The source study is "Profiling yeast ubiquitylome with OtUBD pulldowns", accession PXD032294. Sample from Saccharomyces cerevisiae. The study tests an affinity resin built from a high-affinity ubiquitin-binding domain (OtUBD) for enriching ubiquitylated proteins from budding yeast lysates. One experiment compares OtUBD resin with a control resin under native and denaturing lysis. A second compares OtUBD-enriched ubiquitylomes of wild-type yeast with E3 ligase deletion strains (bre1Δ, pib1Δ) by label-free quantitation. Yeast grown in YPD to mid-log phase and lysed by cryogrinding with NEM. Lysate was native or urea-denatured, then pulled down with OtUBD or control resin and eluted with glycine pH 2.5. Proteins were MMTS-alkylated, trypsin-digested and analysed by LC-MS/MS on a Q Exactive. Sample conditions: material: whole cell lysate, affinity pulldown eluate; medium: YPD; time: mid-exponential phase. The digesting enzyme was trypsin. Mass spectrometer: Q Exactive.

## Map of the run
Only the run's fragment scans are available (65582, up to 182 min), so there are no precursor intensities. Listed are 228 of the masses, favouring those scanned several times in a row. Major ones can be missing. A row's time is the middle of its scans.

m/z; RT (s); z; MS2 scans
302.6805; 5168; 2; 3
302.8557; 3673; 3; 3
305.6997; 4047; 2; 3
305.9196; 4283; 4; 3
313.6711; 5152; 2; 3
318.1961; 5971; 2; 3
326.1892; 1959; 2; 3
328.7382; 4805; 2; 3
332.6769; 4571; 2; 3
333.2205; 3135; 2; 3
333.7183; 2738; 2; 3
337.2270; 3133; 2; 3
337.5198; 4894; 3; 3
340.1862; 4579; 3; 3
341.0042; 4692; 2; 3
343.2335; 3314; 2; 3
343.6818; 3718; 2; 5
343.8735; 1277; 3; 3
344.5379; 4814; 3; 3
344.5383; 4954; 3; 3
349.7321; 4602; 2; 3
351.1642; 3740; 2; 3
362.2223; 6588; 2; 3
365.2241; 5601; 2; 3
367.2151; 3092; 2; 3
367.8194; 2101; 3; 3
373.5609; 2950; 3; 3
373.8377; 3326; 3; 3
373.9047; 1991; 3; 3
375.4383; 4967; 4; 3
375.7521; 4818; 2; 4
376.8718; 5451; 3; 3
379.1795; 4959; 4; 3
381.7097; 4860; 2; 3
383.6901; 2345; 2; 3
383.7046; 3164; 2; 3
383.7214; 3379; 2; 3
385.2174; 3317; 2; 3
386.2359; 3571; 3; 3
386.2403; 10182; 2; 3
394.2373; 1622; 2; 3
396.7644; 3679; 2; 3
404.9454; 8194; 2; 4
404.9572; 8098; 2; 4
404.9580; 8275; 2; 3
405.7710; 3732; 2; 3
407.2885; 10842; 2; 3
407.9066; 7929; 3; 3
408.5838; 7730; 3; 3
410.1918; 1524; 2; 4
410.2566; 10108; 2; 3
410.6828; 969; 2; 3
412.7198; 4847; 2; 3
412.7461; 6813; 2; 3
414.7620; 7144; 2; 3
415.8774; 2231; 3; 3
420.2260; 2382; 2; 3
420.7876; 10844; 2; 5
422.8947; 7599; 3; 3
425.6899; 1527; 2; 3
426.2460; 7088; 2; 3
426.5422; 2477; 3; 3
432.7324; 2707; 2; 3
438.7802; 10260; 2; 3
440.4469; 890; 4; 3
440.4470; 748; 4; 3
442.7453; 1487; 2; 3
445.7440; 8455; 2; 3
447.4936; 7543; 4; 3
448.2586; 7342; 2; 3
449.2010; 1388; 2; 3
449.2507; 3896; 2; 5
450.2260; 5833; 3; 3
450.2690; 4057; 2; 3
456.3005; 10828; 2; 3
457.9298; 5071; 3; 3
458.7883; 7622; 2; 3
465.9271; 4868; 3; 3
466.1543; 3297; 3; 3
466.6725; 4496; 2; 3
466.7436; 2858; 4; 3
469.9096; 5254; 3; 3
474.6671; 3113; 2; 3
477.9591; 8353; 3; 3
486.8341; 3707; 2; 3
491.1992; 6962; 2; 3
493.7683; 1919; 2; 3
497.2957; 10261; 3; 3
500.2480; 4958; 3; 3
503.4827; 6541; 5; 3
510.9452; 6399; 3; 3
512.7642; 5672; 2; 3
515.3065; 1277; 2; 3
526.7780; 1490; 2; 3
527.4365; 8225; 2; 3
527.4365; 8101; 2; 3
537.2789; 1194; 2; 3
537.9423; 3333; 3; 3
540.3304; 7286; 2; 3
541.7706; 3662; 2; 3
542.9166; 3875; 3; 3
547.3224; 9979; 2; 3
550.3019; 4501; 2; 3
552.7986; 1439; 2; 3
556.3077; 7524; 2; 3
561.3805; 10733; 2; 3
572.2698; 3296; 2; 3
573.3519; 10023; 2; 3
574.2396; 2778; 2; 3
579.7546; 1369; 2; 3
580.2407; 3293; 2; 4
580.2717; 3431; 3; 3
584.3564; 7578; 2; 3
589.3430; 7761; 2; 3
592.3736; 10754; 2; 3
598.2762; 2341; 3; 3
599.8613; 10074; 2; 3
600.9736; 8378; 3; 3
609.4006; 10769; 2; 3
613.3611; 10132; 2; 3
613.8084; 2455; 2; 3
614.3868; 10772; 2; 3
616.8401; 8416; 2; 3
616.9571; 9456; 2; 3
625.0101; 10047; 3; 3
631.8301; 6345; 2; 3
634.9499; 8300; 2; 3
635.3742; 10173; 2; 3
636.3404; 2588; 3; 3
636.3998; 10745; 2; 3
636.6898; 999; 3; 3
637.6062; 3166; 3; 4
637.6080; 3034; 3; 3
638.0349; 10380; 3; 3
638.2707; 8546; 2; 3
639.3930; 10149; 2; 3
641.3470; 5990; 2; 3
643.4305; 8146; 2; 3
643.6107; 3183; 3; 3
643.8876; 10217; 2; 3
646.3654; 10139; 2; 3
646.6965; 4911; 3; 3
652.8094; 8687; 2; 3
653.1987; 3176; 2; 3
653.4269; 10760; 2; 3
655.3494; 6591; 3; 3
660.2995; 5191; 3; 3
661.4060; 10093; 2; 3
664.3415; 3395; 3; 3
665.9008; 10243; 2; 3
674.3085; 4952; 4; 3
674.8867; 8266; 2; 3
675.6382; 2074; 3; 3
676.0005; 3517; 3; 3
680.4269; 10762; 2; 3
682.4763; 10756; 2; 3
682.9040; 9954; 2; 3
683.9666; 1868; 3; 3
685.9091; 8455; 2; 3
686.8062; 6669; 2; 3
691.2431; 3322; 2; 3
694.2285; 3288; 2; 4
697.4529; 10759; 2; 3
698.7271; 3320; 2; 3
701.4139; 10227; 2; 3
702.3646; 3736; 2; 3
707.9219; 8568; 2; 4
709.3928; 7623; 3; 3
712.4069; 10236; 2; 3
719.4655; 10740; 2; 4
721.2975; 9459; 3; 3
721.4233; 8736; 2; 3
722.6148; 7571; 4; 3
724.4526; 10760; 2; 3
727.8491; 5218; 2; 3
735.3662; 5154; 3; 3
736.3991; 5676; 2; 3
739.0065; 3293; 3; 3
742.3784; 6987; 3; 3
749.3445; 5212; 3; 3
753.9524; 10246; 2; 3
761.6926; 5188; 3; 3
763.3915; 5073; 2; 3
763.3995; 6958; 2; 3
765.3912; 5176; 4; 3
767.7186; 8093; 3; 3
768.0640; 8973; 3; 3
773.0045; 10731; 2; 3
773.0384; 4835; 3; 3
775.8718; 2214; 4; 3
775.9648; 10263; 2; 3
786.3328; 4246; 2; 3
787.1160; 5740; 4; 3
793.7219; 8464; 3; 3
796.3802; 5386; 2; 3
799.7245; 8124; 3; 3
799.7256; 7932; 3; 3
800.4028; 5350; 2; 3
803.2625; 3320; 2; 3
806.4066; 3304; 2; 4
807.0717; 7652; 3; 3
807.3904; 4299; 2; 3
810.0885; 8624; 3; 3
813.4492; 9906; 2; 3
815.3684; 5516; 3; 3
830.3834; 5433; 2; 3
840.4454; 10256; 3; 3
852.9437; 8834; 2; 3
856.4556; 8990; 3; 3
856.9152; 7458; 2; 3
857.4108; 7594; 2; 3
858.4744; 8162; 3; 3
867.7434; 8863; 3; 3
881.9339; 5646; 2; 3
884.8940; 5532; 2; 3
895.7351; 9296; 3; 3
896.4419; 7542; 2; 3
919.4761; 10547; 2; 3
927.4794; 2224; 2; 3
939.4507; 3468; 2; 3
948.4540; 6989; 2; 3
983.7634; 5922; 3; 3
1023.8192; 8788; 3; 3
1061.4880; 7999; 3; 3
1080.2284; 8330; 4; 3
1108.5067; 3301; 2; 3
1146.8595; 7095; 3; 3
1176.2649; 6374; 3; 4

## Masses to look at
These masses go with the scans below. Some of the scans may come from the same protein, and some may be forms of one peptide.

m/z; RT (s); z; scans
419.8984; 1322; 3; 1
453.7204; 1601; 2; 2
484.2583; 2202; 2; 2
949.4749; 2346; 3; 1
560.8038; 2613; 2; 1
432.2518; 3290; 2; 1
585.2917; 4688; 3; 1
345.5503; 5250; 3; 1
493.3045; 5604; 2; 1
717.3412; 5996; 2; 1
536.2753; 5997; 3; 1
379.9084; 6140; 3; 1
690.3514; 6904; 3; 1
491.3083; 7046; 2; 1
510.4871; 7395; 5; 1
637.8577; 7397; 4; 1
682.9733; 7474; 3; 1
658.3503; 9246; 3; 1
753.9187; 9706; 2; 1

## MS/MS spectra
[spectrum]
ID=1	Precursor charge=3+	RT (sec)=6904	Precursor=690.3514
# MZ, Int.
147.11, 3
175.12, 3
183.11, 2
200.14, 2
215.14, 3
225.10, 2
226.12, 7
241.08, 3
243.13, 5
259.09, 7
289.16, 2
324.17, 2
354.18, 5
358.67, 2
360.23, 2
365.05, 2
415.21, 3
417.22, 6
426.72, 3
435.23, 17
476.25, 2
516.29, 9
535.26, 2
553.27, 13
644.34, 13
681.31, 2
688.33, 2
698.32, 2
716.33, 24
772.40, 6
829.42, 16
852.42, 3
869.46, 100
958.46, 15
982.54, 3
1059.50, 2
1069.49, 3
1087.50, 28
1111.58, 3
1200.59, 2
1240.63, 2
Explained peaks:
869.46,y7
1087.50,b9
716.33,b6
435.23,y7 2+
829.42,b7
958.46,b8
553.27,b5
644.34,y5
516.29,y4
226.12,internal-PQ
259.09,internal-EE
417.22,y3
772.40,y6
354.18,internal-PQQ
243.13,internal-LE
982.54,y8
241.08,internal-EE-H2O
1069.49,b9-H2O
1111.58,y9
415.21,b7 2+
175.12,y1
426.72,y7-NH3 2+
215.14,internal-LE-CO
852.42,y7-NH3
1200.59,b10
1240.63,y10
358.67,b6 2+
698.32,b6-H2O
324.17,b3
1059.50,a9
535.26,b5-H2O
289.16,y2
225.10,b2
Rank 1: HSVTQYLEEIPQQVQNR
How sure: 0.99
From: General transcription and DNA repair factor IIH subunit TFB2 (TFB2, Q02939)

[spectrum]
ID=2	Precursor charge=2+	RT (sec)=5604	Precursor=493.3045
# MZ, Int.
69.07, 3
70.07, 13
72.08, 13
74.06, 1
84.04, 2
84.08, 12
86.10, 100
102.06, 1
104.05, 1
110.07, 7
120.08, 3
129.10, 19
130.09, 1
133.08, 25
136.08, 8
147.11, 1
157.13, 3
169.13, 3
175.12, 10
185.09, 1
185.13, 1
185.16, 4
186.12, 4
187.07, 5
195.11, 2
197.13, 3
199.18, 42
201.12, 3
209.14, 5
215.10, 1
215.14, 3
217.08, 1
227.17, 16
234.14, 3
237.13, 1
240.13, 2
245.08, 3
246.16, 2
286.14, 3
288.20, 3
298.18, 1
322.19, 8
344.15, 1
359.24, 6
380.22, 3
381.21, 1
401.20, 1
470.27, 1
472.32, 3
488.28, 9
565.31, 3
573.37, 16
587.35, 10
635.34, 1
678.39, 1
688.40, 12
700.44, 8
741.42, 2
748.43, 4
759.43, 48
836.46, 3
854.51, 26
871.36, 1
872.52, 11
Explained peaks:
86.10,L/I immonium
759.43,y7
199.18,a2
854.51,y8-H2O
573.37,y5
227.17,b2
688.40,y6
872.52,y8
175.12,y1
359.24,y3
157.13,internal-LA-CO
197.13,internal-TL-H2O
472.32,y4
215.14,internal-TL
246.16,y2
741.42,y7-H2O
401.20,internal-LADT
185.13,internal-LA
74.06,T immonium
217.08,internal-DT
Rank 1: ILADTLIAR
How sure: 0.99
From: Probable lipase MIL1 (MIL1, P43564)
Likely interfering peptide: EGVLVEALR, charge 2, m/z 493.29; its peaks: b2 187.07, b3 286.14, y2 288.20, y4 488.28, y5 587.35, y6 700.44

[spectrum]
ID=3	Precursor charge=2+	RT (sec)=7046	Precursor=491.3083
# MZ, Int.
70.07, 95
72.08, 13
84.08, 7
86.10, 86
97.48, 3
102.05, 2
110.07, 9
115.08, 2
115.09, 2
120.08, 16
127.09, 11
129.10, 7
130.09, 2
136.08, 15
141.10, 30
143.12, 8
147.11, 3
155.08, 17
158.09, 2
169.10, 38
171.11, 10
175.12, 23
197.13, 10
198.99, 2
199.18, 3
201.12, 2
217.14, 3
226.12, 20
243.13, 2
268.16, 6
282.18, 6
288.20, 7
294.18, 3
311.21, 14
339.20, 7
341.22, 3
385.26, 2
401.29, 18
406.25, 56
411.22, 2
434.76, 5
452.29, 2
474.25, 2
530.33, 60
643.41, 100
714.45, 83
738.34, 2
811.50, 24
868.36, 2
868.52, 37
Explained peaks:
643.41,y5
70.07,P immonium
86.10,L/I immonium
714.45,y6
530.33,y4
406.25,y7 2+
169.10,internal-PA
868.52,y8
141.10,internal-PA-CO
811.50,y7
175.12,y1
226.12,internal-GPA
401.29,y3
155.08,internal-GP
311.21,a4
127.09,internal-GP-CO
171.11,b2
143.12,a2
339.20,b4
288.20,y2
282.18,internal-PAL
268.16,b3
434.76,y8 2+
411.22,internal-PALE
158.09,y1-NH3
452.29,b5
243.13,internal-LE
102.05,E immonium
Rank 1: LGPALEILR
How sure: 0.99
From: RNA polymerase-associated protein CTR9 (CTR9, P89105)

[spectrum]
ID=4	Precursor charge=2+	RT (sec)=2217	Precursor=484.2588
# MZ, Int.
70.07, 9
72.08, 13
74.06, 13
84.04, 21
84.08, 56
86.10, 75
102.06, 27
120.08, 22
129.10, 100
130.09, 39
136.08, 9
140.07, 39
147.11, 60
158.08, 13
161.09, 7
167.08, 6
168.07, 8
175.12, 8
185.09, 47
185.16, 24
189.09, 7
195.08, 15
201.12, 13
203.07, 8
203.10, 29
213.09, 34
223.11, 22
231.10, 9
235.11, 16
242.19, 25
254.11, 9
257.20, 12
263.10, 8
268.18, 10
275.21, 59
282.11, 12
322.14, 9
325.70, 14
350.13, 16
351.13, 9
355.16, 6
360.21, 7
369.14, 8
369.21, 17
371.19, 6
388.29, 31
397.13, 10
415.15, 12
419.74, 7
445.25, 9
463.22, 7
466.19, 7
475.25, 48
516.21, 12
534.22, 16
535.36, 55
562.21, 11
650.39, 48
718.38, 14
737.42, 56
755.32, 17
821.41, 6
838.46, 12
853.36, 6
Explained peaks:
129.10,y1-H2O
86.10,L/I immonium
147.11,y1
275.21,y2
84.08,K-NH3 immonium
737.42,y6
535.36,y4
475.25,precursor-H2O 2+
650.39,y5
130.09,y1-NH3
213.09,b2-H2O
388.29,y3
203.10,a2
102.06,a1
242.19,internal-IK
120.08,F immonium
84.04,E-H2O immonium
369.21,y6 2+
235.11,internal-N[+0.9840]F-CO
350.13,internal-SN[+0.9840]F
325.70,y5 2+
74.06,T immonium
838.46,y7
415.15,b4-H2O
257.20,y2-H2O
562.21,b5-H2O
268.18,y4 2+
231.10,b2
263.10,internal-N[+0.9840]F
203.07,internal-SN[+0.9840]
161.09,internal-TS-CO
419.74,y7 2+
360.21,y6-H2O 2+
189.09,internal-TS
463.22,internal-SN[+0.9840]FI
Rank 1: ETSN[+0.9840]FIKK
How sure: 0.99
From: Elongation factor 1-alpha (TEF1, P02994)

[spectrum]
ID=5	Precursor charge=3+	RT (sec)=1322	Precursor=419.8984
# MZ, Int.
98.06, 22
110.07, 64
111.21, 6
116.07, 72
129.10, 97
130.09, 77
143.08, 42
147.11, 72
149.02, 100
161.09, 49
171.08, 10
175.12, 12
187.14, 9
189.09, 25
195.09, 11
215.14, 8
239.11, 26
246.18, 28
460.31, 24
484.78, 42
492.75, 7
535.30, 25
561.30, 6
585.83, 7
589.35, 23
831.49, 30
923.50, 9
Explained peaks:
129.10,y1-H2O
130.09,y1-NH3
147.11,y1
110.07,H immonium
161.09,a2
484.78,y8 2+
831.49,y7
246.18,y2
239.11,internal-TH
535.30,y9 2+
189.09,b2
460.31,y4
589.35,y5
171.08,b2-H2O
187.14,internal-TL-CO
215.14,internal-TL
585.83,y10 2+
Rank 1: STTHNKETLVK
How sure: 0.99
From: RNA polymerase-associated protein CTR9 (CTR9, P89105)

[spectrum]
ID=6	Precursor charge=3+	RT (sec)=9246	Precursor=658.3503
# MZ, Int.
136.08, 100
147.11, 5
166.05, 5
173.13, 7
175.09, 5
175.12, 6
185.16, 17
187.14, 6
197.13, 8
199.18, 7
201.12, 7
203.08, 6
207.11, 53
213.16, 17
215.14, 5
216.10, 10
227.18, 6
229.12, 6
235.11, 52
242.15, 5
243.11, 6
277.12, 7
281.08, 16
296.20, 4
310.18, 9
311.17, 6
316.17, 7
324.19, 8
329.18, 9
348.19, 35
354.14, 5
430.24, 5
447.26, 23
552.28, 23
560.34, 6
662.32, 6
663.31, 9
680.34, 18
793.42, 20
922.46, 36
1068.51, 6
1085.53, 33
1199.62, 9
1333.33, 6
Explained peaks:
136.08,Y immonium
207.11,a2
235.11,b2
922.46,y7
348.19,b3
1085.53,y8
447.26,b4
552.28,y4
793.42,y6
680.34,y5
213.16,internal-LV
185.16,internal-LV-CO
216.10,internal-SQ
663.31,y5-NH3
329.18,internal-ISQ
310.18,y2
173.13,internal-IS-CO
201.12,internal-IS
560.34,b5
311.17,internal-ISQ-H2O
243.11,internal-QN
242.15,internal-QL
147.11,y1
Rank 1: AYLVISQLYELQNQYK
How sure: 0.99
From: RNA polymerase-associated protein CTR9 (CTR9, P89105)

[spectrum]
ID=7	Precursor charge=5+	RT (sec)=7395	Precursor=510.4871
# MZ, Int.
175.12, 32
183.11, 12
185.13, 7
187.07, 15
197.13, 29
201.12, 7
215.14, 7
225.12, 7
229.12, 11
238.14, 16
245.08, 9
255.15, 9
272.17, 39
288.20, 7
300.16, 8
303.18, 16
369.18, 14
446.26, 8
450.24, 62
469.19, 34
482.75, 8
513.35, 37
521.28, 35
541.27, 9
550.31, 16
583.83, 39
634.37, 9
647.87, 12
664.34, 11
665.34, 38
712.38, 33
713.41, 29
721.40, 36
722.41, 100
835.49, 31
Explained peaks:
583.83,y10 2+
513.35,b5
712.38,y12 2+
175.12,y1
713.41,b7
647.87,y11 2+
300.16,internal-AID
288.20,y2
Rank 1: GKTLLEAIDAIEQPSRPTDKPLR
How sure: 0.90
From: Elongation factor 1-alpha (TEF1, P02994)

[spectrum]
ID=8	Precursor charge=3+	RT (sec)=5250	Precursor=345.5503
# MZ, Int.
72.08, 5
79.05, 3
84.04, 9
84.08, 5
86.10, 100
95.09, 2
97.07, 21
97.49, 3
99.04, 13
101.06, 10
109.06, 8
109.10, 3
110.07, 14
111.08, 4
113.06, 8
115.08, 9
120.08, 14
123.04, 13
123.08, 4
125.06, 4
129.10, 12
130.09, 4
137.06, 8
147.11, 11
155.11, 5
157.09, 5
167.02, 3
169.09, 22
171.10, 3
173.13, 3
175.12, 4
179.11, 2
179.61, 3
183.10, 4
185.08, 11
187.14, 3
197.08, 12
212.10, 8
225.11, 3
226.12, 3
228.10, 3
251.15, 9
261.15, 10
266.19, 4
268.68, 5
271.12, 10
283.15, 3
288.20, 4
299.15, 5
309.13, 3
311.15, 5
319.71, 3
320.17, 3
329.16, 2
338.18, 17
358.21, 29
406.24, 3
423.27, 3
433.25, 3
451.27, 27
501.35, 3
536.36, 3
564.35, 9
Explained peaks:
86.10,L/I immonium
358.21,y3
451.27,b4
338.18,b3
110.07,H immonium
129.10,y1-H2O
147.11,y1
261.15,y2
564.35,b5
251.15,internal-LH
212.10,internal-PN
84.08,K-NH3 immonium
130.09,y1-NH3
423.27,a4
536.36,a5
173.13,a2
179.61,y3 2+
433.25,b4-H2O
320.17,b3-H2O
Rank 1: SLHLLIPNK
How sure: 0.99
From: General transcription and DNA repair factor IIH subunit TFB2 (TFB2, Q02939)

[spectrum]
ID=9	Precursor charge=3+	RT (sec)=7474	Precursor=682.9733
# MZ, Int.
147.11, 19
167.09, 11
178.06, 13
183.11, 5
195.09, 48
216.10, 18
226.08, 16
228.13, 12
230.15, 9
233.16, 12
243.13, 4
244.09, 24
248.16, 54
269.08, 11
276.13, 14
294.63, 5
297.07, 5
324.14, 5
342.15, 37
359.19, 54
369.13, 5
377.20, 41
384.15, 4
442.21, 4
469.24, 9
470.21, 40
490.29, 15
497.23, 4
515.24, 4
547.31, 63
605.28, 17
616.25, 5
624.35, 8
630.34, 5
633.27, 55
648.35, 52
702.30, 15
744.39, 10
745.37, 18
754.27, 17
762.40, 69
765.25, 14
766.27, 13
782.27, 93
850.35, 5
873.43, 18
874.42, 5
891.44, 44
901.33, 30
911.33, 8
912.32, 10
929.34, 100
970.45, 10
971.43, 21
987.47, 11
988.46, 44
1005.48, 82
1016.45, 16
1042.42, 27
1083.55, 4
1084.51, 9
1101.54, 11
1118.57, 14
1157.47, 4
Explained peaks:
929.34,b7
782.27,b6
1005.48,y9
762.40,y7
547.31,y5
633.27,b5
359.19,y3-H2O
248.16,y2
648.35,y6
195.09,b2
988.46,y9-NH3
891.44,y8
377.20,y3
470.21,b4
342.15,b3
1042.42,b8
244.09,internal-NE
147.11,y1
216.10,internal-NT
745.37,y7-NH3
873.43,y8-H2O
605.28,a5
226.08,internal-NE-H2O
490.29,y4
1118.57,y10
765.25,b6-NH3
276.13,internal-FQ
228.13,internal-LN
1101.54,y10-NH3
987.47,y9-H2O
269.08,internal-C[+45.9877]F-CO
167.09,a2
744.39,y7-H2O
912.32,b7-NH3
230.15,y2-H2O
911.33,b7-H2O
297.07,internal-C[+45.9877]F
630.34,y6-H2O
874.42,y8-NH3
616.25,b5-NH3
324.14,b3-H2O
243.13,internal-IE
Rank 1: GHFQYC[+45.9877]FLNENTGIETK
How sure: 0.99
From: Endosomal protein P24B (EMP24, P32803)

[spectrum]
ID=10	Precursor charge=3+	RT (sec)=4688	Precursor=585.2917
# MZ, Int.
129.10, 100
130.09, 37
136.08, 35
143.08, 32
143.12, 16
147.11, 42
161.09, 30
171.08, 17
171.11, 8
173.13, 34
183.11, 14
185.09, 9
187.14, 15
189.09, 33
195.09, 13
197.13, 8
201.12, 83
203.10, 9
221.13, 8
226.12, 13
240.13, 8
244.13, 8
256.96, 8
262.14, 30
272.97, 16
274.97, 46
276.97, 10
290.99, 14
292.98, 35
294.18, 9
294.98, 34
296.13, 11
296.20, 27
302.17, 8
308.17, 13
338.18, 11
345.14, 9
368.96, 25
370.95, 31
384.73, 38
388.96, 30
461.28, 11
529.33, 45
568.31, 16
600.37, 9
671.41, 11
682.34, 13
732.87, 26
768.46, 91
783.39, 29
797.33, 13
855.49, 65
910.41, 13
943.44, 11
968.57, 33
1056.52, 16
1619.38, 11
Explained peaks:
129.10,y1-H2O
147.11,y1
130.09,y1-NH3
136.08,Y immonium
189.09,b2
262.14,y2
161.09,a2
783.39,y14 2+
732.87,y13 2+
171.08,b2-H2O
1056.52,y9
682.34,y12 2+
308.17,internal-GHL
296.13,internal-TGH
943.44,y8
244.13,y2-H2O
Rank 1: STTTGHLIYK[+14.0157]C[+45.9877]GGIDK
How sure: 0.35
From: Elongation factor 1-alpha (TEF1, P02994), if the peptide is right

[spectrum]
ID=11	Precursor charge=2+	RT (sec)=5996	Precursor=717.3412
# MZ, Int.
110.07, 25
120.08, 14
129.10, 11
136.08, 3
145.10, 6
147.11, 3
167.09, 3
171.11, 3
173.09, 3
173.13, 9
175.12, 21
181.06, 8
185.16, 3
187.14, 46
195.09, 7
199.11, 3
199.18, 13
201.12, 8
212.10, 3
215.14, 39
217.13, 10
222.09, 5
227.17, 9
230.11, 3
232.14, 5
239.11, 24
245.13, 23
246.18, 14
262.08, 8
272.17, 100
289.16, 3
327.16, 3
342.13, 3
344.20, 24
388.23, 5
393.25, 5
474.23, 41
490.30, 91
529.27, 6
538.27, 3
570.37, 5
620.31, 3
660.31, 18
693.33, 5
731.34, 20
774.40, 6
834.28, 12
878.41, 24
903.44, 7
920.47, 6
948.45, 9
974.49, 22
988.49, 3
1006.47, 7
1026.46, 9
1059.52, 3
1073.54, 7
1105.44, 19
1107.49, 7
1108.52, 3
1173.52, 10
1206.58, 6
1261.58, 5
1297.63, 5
Explained peaks: nothing assigned
Rank 1: unknown

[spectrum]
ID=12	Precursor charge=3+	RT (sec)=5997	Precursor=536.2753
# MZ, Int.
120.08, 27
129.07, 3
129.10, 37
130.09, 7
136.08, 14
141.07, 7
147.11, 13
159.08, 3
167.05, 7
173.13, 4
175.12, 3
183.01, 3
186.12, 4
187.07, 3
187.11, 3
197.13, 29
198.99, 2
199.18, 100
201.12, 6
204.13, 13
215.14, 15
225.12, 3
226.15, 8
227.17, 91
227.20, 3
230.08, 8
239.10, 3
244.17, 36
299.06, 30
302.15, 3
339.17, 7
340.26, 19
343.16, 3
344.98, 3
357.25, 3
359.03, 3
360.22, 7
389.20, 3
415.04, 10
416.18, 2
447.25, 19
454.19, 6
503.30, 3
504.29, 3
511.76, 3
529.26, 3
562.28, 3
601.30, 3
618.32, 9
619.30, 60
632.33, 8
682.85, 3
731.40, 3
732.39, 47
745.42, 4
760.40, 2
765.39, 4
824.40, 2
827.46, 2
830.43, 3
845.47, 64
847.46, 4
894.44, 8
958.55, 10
Explained peaks:
129.10,y1-H2O
244.17,y2
120.08,F immonium
215.14,a2
147.11,y1
618.32,y5
894.44,y7
226.15,y2-H2O
130.09,y1-NH3
339.17,b3-H2O
454.19,b4-H2O
765.39,y6
682.85,y11 2+
225.12,b2-H2O
601.30,y5-NH3
504.29,y4
830.43,y7-CH4SO
357.25,y3
511.76,y8 2+
Rank 1: ELNDLKEFNM[+15.9949]IPK
How sure: 0.99
From: RNA polymerase-associated protein CTR9 (CTR9, P89105)

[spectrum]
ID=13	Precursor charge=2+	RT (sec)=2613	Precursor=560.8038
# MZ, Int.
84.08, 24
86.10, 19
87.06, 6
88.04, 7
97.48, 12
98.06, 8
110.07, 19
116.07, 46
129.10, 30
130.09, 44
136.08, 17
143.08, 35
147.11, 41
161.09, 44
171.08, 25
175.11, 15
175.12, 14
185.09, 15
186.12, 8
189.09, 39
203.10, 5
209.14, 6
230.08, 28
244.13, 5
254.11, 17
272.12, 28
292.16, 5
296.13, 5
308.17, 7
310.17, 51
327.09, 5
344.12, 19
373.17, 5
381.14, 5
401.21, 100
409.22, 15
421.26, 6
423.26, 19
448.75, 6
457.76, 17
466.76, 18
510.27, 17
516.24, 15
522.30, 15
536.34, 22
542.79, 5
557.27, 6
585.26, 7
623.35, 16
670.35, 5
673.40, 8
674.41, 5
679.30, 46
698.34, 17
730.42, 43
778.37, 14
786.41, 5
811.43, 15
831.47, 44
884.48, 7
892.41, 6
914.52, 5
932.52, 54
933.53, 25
Explained peaks:
932.52,y8
310.17,y2
161.09,a2
831.47,y7
130.09,y1-NH3
730.42,y6
147.11,y1
189.09,b2
129.10,y1-H2O
272.12,b3-H2O
171.08,b2-H2O
84.08,K-NH3 immonium
536.34,y4
86.10,L/I immonium
423.26,y3
110.07,H immonium
466.76,y8 2+
136.08,Y immonium
457.76,y8-H2O 2+
698.34,b7
175.11,internal-TT-CO
409.22,internal-TGHL
185.09,internal-TT-H2O
811.43,b8
673.40,y5
585.26,b6
308.17,internal-GHL
421.26,internal-GHLI
296.13,internal-TGH
670.35,a7
292.16,y2-H2O
203.10,internal-TT
373.17,b4-H2O
Rank 1: STTTGHLIYK
How sure: 0.99
From: Elongation factor 1-alpha (TEF1, P02994)
Likely interfering peptide: DNNVYDPER, charge 2, m/z 561.25; its peaks: y1 175.12, b2 230.08, b3 344.12, y3 401.21, y4 516.24, y5 679.30, y6 778.37, y7 892.41

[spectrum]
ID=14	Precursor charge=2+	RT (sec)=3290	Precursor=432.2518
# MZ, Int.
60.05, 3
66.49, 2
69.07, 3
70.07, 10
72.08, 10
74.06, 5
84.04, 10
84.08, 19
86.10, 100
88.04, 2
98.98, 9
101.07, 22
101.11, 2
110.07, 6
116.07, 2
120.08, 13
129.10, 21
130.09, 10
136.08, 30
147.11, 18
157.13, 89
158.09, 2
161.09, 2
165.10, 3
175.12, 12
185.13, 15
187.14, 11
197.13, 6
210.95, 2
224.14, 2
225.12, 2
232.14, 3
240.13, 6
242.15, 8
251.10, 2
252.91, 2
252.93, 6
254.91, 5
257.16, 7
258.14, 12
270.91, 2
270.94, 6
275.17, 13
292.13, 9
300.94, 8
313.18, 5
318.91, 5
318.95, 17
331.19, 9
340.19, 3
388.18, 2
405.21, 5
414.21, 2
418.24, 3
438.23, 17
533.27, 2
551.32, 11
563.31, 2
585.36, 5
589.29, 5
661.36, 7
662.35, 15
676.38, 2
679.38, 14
Explained peaks:
86.10,L/I immonium
157.13,a2
136.08,Y immonium
101.07,Q immonium
129.10,y1-H2O
84.08,K-NH3 immonium
147.11,y1
438.23,y3
662.35,y5-NH3
185.13,b2
679.38,y5
275.17,y2
258.14,y2-NH3
551.32,y4
84.04,Q-NH3 immonium
130.09,y1-NH3
292.13,internal-YQ
242.15,internal-IQ
257.16,y2-H2O
405.21,internal-QLY
313.18,b3
340.19,y5 2+
533.27,internal-QLYQ
101.11,K immonium
Rank 1: AIQLYQK
How sure: 0.99
From: RNA polymerase-associated protein CTR9 (CTR9, P89105)

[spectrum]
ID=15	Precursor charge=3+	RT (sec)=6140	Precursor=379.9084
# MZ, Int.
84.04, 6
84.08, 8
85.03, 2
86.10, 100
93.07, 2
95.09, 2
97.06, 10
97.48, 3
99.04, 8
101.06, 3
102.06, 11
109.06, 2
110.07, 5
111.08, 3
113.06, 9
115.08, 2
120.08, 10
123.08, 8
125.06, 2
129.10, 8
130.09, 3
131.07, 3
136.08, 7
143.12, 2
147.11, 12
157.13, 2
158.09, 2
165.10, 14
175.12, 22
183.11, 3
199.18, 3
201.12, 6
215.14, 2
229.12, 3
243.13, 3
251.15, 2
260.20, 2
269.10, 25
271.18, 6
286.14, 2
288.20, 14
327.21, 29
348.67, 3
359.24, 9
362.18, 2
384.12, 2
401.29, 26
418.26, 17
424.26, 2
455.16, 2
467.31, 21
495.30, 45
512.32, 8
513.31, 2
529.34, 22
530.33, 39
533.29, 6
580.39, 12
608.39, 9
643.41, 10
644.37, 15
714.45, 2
Relative to scan 3, this peptide measures about 156.10 Da heavier. Shared peaks include scan 3's y1, y2, y3, y4, y5 and y6. Moved by the same mass: scan 3's b2 to 327.21 (b3 here), b3 to 424.26 (b4 here), b4 to 495.30 (b5 here), b5 to 608.39 (b6 here).
Explained peaks:
86.10,L/I immonium
495.30,b5
530.33,y4
327.21,b3
401.29,y3
175.12,y1
467.31,a5
288.20,y2
580.39,a6
102.06,E immonium
643.41,y5
608.39,b6
512.32,y4-H2O
271.18,y2-NH3
84.04,E-H2O immonium
243.13,internal-LE
158.09,y1-NH3
215.14,internal-LE-CO
714.45,y6
424.26,b4
Rank 1: RLGPALEILR
How sure: 0.99
From: RNA polymerase-associated protein CTR9 (CTR9, P89105)

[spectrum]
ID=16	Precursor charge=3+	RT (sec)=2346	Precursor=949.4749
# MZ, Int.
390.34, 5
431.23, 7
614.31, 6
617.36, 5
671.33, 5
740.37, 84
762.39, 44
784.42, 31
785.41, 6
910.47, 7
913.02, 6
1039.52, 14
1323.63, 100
Explained peaks: nothing assigned
Rank 1: no reliable match

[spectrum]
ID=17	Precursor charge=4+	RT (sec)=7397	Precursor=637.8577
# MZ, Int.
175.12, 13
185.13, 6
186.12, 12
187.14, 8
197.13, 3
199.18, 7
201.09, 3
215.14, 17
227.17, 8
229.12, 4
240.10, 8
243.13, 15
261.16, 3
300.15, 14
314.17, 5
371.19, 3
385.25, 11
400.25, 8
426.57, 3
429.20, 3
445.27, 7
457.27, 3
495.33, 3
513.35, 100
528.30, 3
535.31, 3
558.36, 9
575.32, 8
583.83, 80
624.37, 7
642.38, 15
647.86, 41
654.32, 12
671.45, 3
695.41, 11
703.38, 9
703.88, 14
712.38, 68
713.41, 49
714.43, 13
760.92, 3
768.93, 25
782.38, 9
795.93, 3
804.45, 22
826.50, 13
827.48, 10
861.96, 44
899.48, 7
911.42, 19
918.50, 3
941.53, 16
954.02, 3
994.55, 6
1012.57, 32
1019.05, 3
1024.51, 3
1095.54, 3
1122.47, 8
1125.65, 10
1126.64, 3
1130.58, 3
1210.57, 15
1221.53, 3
Same neutral mass as scan 7, in a different charge state and at about the same time. Shared peaks include that scan's b7, y1, y10 2+, y11 2+ and y12 2+.
Explained peaks:
583.83,y10 2+
712.38,y12 2+
713.41,b7
861.96,b16 2+
647.86,y11 2+
1012.57,b10
768.93,y13 2+
804.45,y14 2+
215.14,internal-TL
941.53,b9
243.13,internal-LE
642.38,b6
300.15,internal-AID
703.88,y12-NH3 2+
175.12,y1
826.50,b8
186.12,b2
654.32,internal-PSRPTD
385.25,y3
695.41,b7-H2O
1125.65,b11
703.38,y12-H2O 2+
187.14,internal-TL-CO
227.17,internal-LL
575.32,y10-NH3 2+
400.25,b4
624.37,b6-H2O
199.18,internal-LL-CO
185.13,internal-AI
994.55,b10-H2O
314.17,internal-LEA
229.12,internal-ID
535.31,y9 2+
495.33,b5-H2O
954.02,y17 2+
429.20,internal-EAID
197.13,internal-TL-H2O
371.19,internal-IEQ
795.93,y14-NH3 2+
201.09,internal-EA
918.50,y16 2+
457.27,internal-TLLE
Rank 1: GKTLLEAIDAIEQPSRPTDKPLR
How sure: 0.99
From: Elongation factor 1-alpha (TEF1, P02994)

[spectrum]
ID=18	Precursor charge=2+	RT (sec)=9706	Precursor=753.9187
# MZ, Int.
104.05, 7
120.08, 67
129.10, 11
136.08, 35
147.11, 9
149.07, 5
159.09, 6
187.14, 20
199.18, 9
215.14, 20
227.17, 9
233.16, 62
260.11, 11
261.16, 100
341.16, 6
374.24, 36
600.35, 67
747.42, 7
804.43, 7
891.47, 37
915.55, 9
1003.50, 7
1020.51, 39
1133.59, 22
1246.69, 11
Explained peaks:
261.16,b2
120.08,F immonium
600.35,y5
233.16,a2
1020.51,y9
891.47,y8
374.24,b3
1133.59,y10
1246.69,y11
129.10,y1-H2O
147.11,y1
199.18,internal-IL-CO
227.17,internal-IL
747.42,y6
1003.50,y9-NH3
804.43,y7
341.16,internal-PGW
159.09,W immonium
Rank 1: IFILESGFPGWLK
How sure: 0.99
From: Ubiquitin carboxyl-terminal hydrolase 4 (DOA4, P32571)

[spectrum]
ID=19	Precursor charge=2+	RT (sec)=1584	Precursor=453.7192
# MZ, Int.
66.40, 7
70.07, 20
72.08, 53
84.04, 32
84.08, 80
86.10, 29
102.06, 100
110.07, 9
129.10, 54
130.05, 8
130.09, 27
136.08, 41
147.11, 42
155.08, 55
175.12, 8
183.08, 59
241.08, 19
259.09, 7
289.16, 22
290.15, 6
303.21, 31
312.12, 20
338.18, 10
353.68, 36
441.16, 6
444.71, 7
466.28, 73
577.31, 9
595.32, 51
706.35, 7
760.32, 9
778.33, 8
Explained peaks:
102.06,E immonium
84.08,K-NH3 immonium
466.28,y3
183.08,b2
155.08,a2
129.10,y1-H2O
595.32,y4
147.11,y1
136.08,Y immonium
353.68,y5-H2O 2+
84.04,a1
303.21,y2
130.09,y1-NH3
289.16,y4-H2O 2+
312.12,b3
241.08,internal-EE-H2O
577.31,y4-H2O
760.32,b6
706.35,y5-H2O
444.71,precursor-H2O 2+
259.09,internal-EE
441.16,b4
Rank 1: [-17.0265]-QAEEYRK
How sure: 0.99
From: RNA polymerase-associated protein CTR9 (CTR9, P89105)

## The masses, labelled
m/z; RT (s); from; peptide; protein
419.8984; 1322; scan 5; STTHNKETLVK; CTR9
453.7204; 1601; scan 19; [-17.0265]-QAEEYRK; CTR9
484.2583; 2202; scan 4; ETSN[+0.9840]FIKK; TEF1
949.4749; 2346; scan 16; not assigned; -
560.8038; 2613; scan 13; STTTGHLIYK; TEF1
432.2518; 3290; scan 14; AIQLYQK; CTR9
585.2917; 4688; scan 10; STTTGHLIYK[+14.0157]C[+45.9877]GGIDK (only a guess); TEF1, if the peptide is right
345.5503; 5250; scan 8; SLHLLIPNK; TFB2
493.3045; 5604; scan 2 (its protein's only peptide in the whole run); ILADTLIAR; MIL1 (rests on one peptide)
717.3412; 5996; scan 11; not assigned; -
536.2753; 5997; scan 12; ELNDLKEFNM[+15.9949]IPK; CTR9
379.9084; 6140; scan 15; RLGPALEILR; CTR9
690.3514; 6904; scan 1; HSVTQYLEEIPQQVQNR; TFB2
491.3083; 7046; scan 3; LGPALEILR; CTR9
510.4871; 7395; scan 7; GKTLLEAIDAIEQPSRPTDKPLR; TEF1
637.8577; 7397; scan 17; GKTLLEAIDAIEQPSRPTDKPLR; TEF1
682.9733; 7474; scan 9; GHFQYC[+45.9877]FLNENTGIETK; EMP24
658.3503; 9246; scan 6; AYLVISQLYELQNQYK; CTR9
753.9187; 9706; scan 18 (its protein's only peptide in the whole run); IFILESGFPGWLK; DOA4 (rests on one peptide)

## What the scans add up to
- Scans 1 and 8: 2 peptides of General transcription and DNA repair factor IIH subunit TFB2 (TFB2, Q02939). These scans cover residues 8-24 and 83-91 of its 513 residues.
- Scans 3, 5, 6, 12, 14, 15 and 19: 7 peptides of RNA polymerase-associated protein CTR9 (CTR9, P89105). These scans cover residues 464-479, 631-641, 683-689, 713-722, 862-874 and 942-948 of its 1077 residues.
- Scans 4, 7, 13 and 17: 3 peptides of Elongation factor 1-alpha (TEF1, P02994). These scans cover residues 21-30, 171-178 and 223-245 of its 458 residues. Scan 10 may belong here too.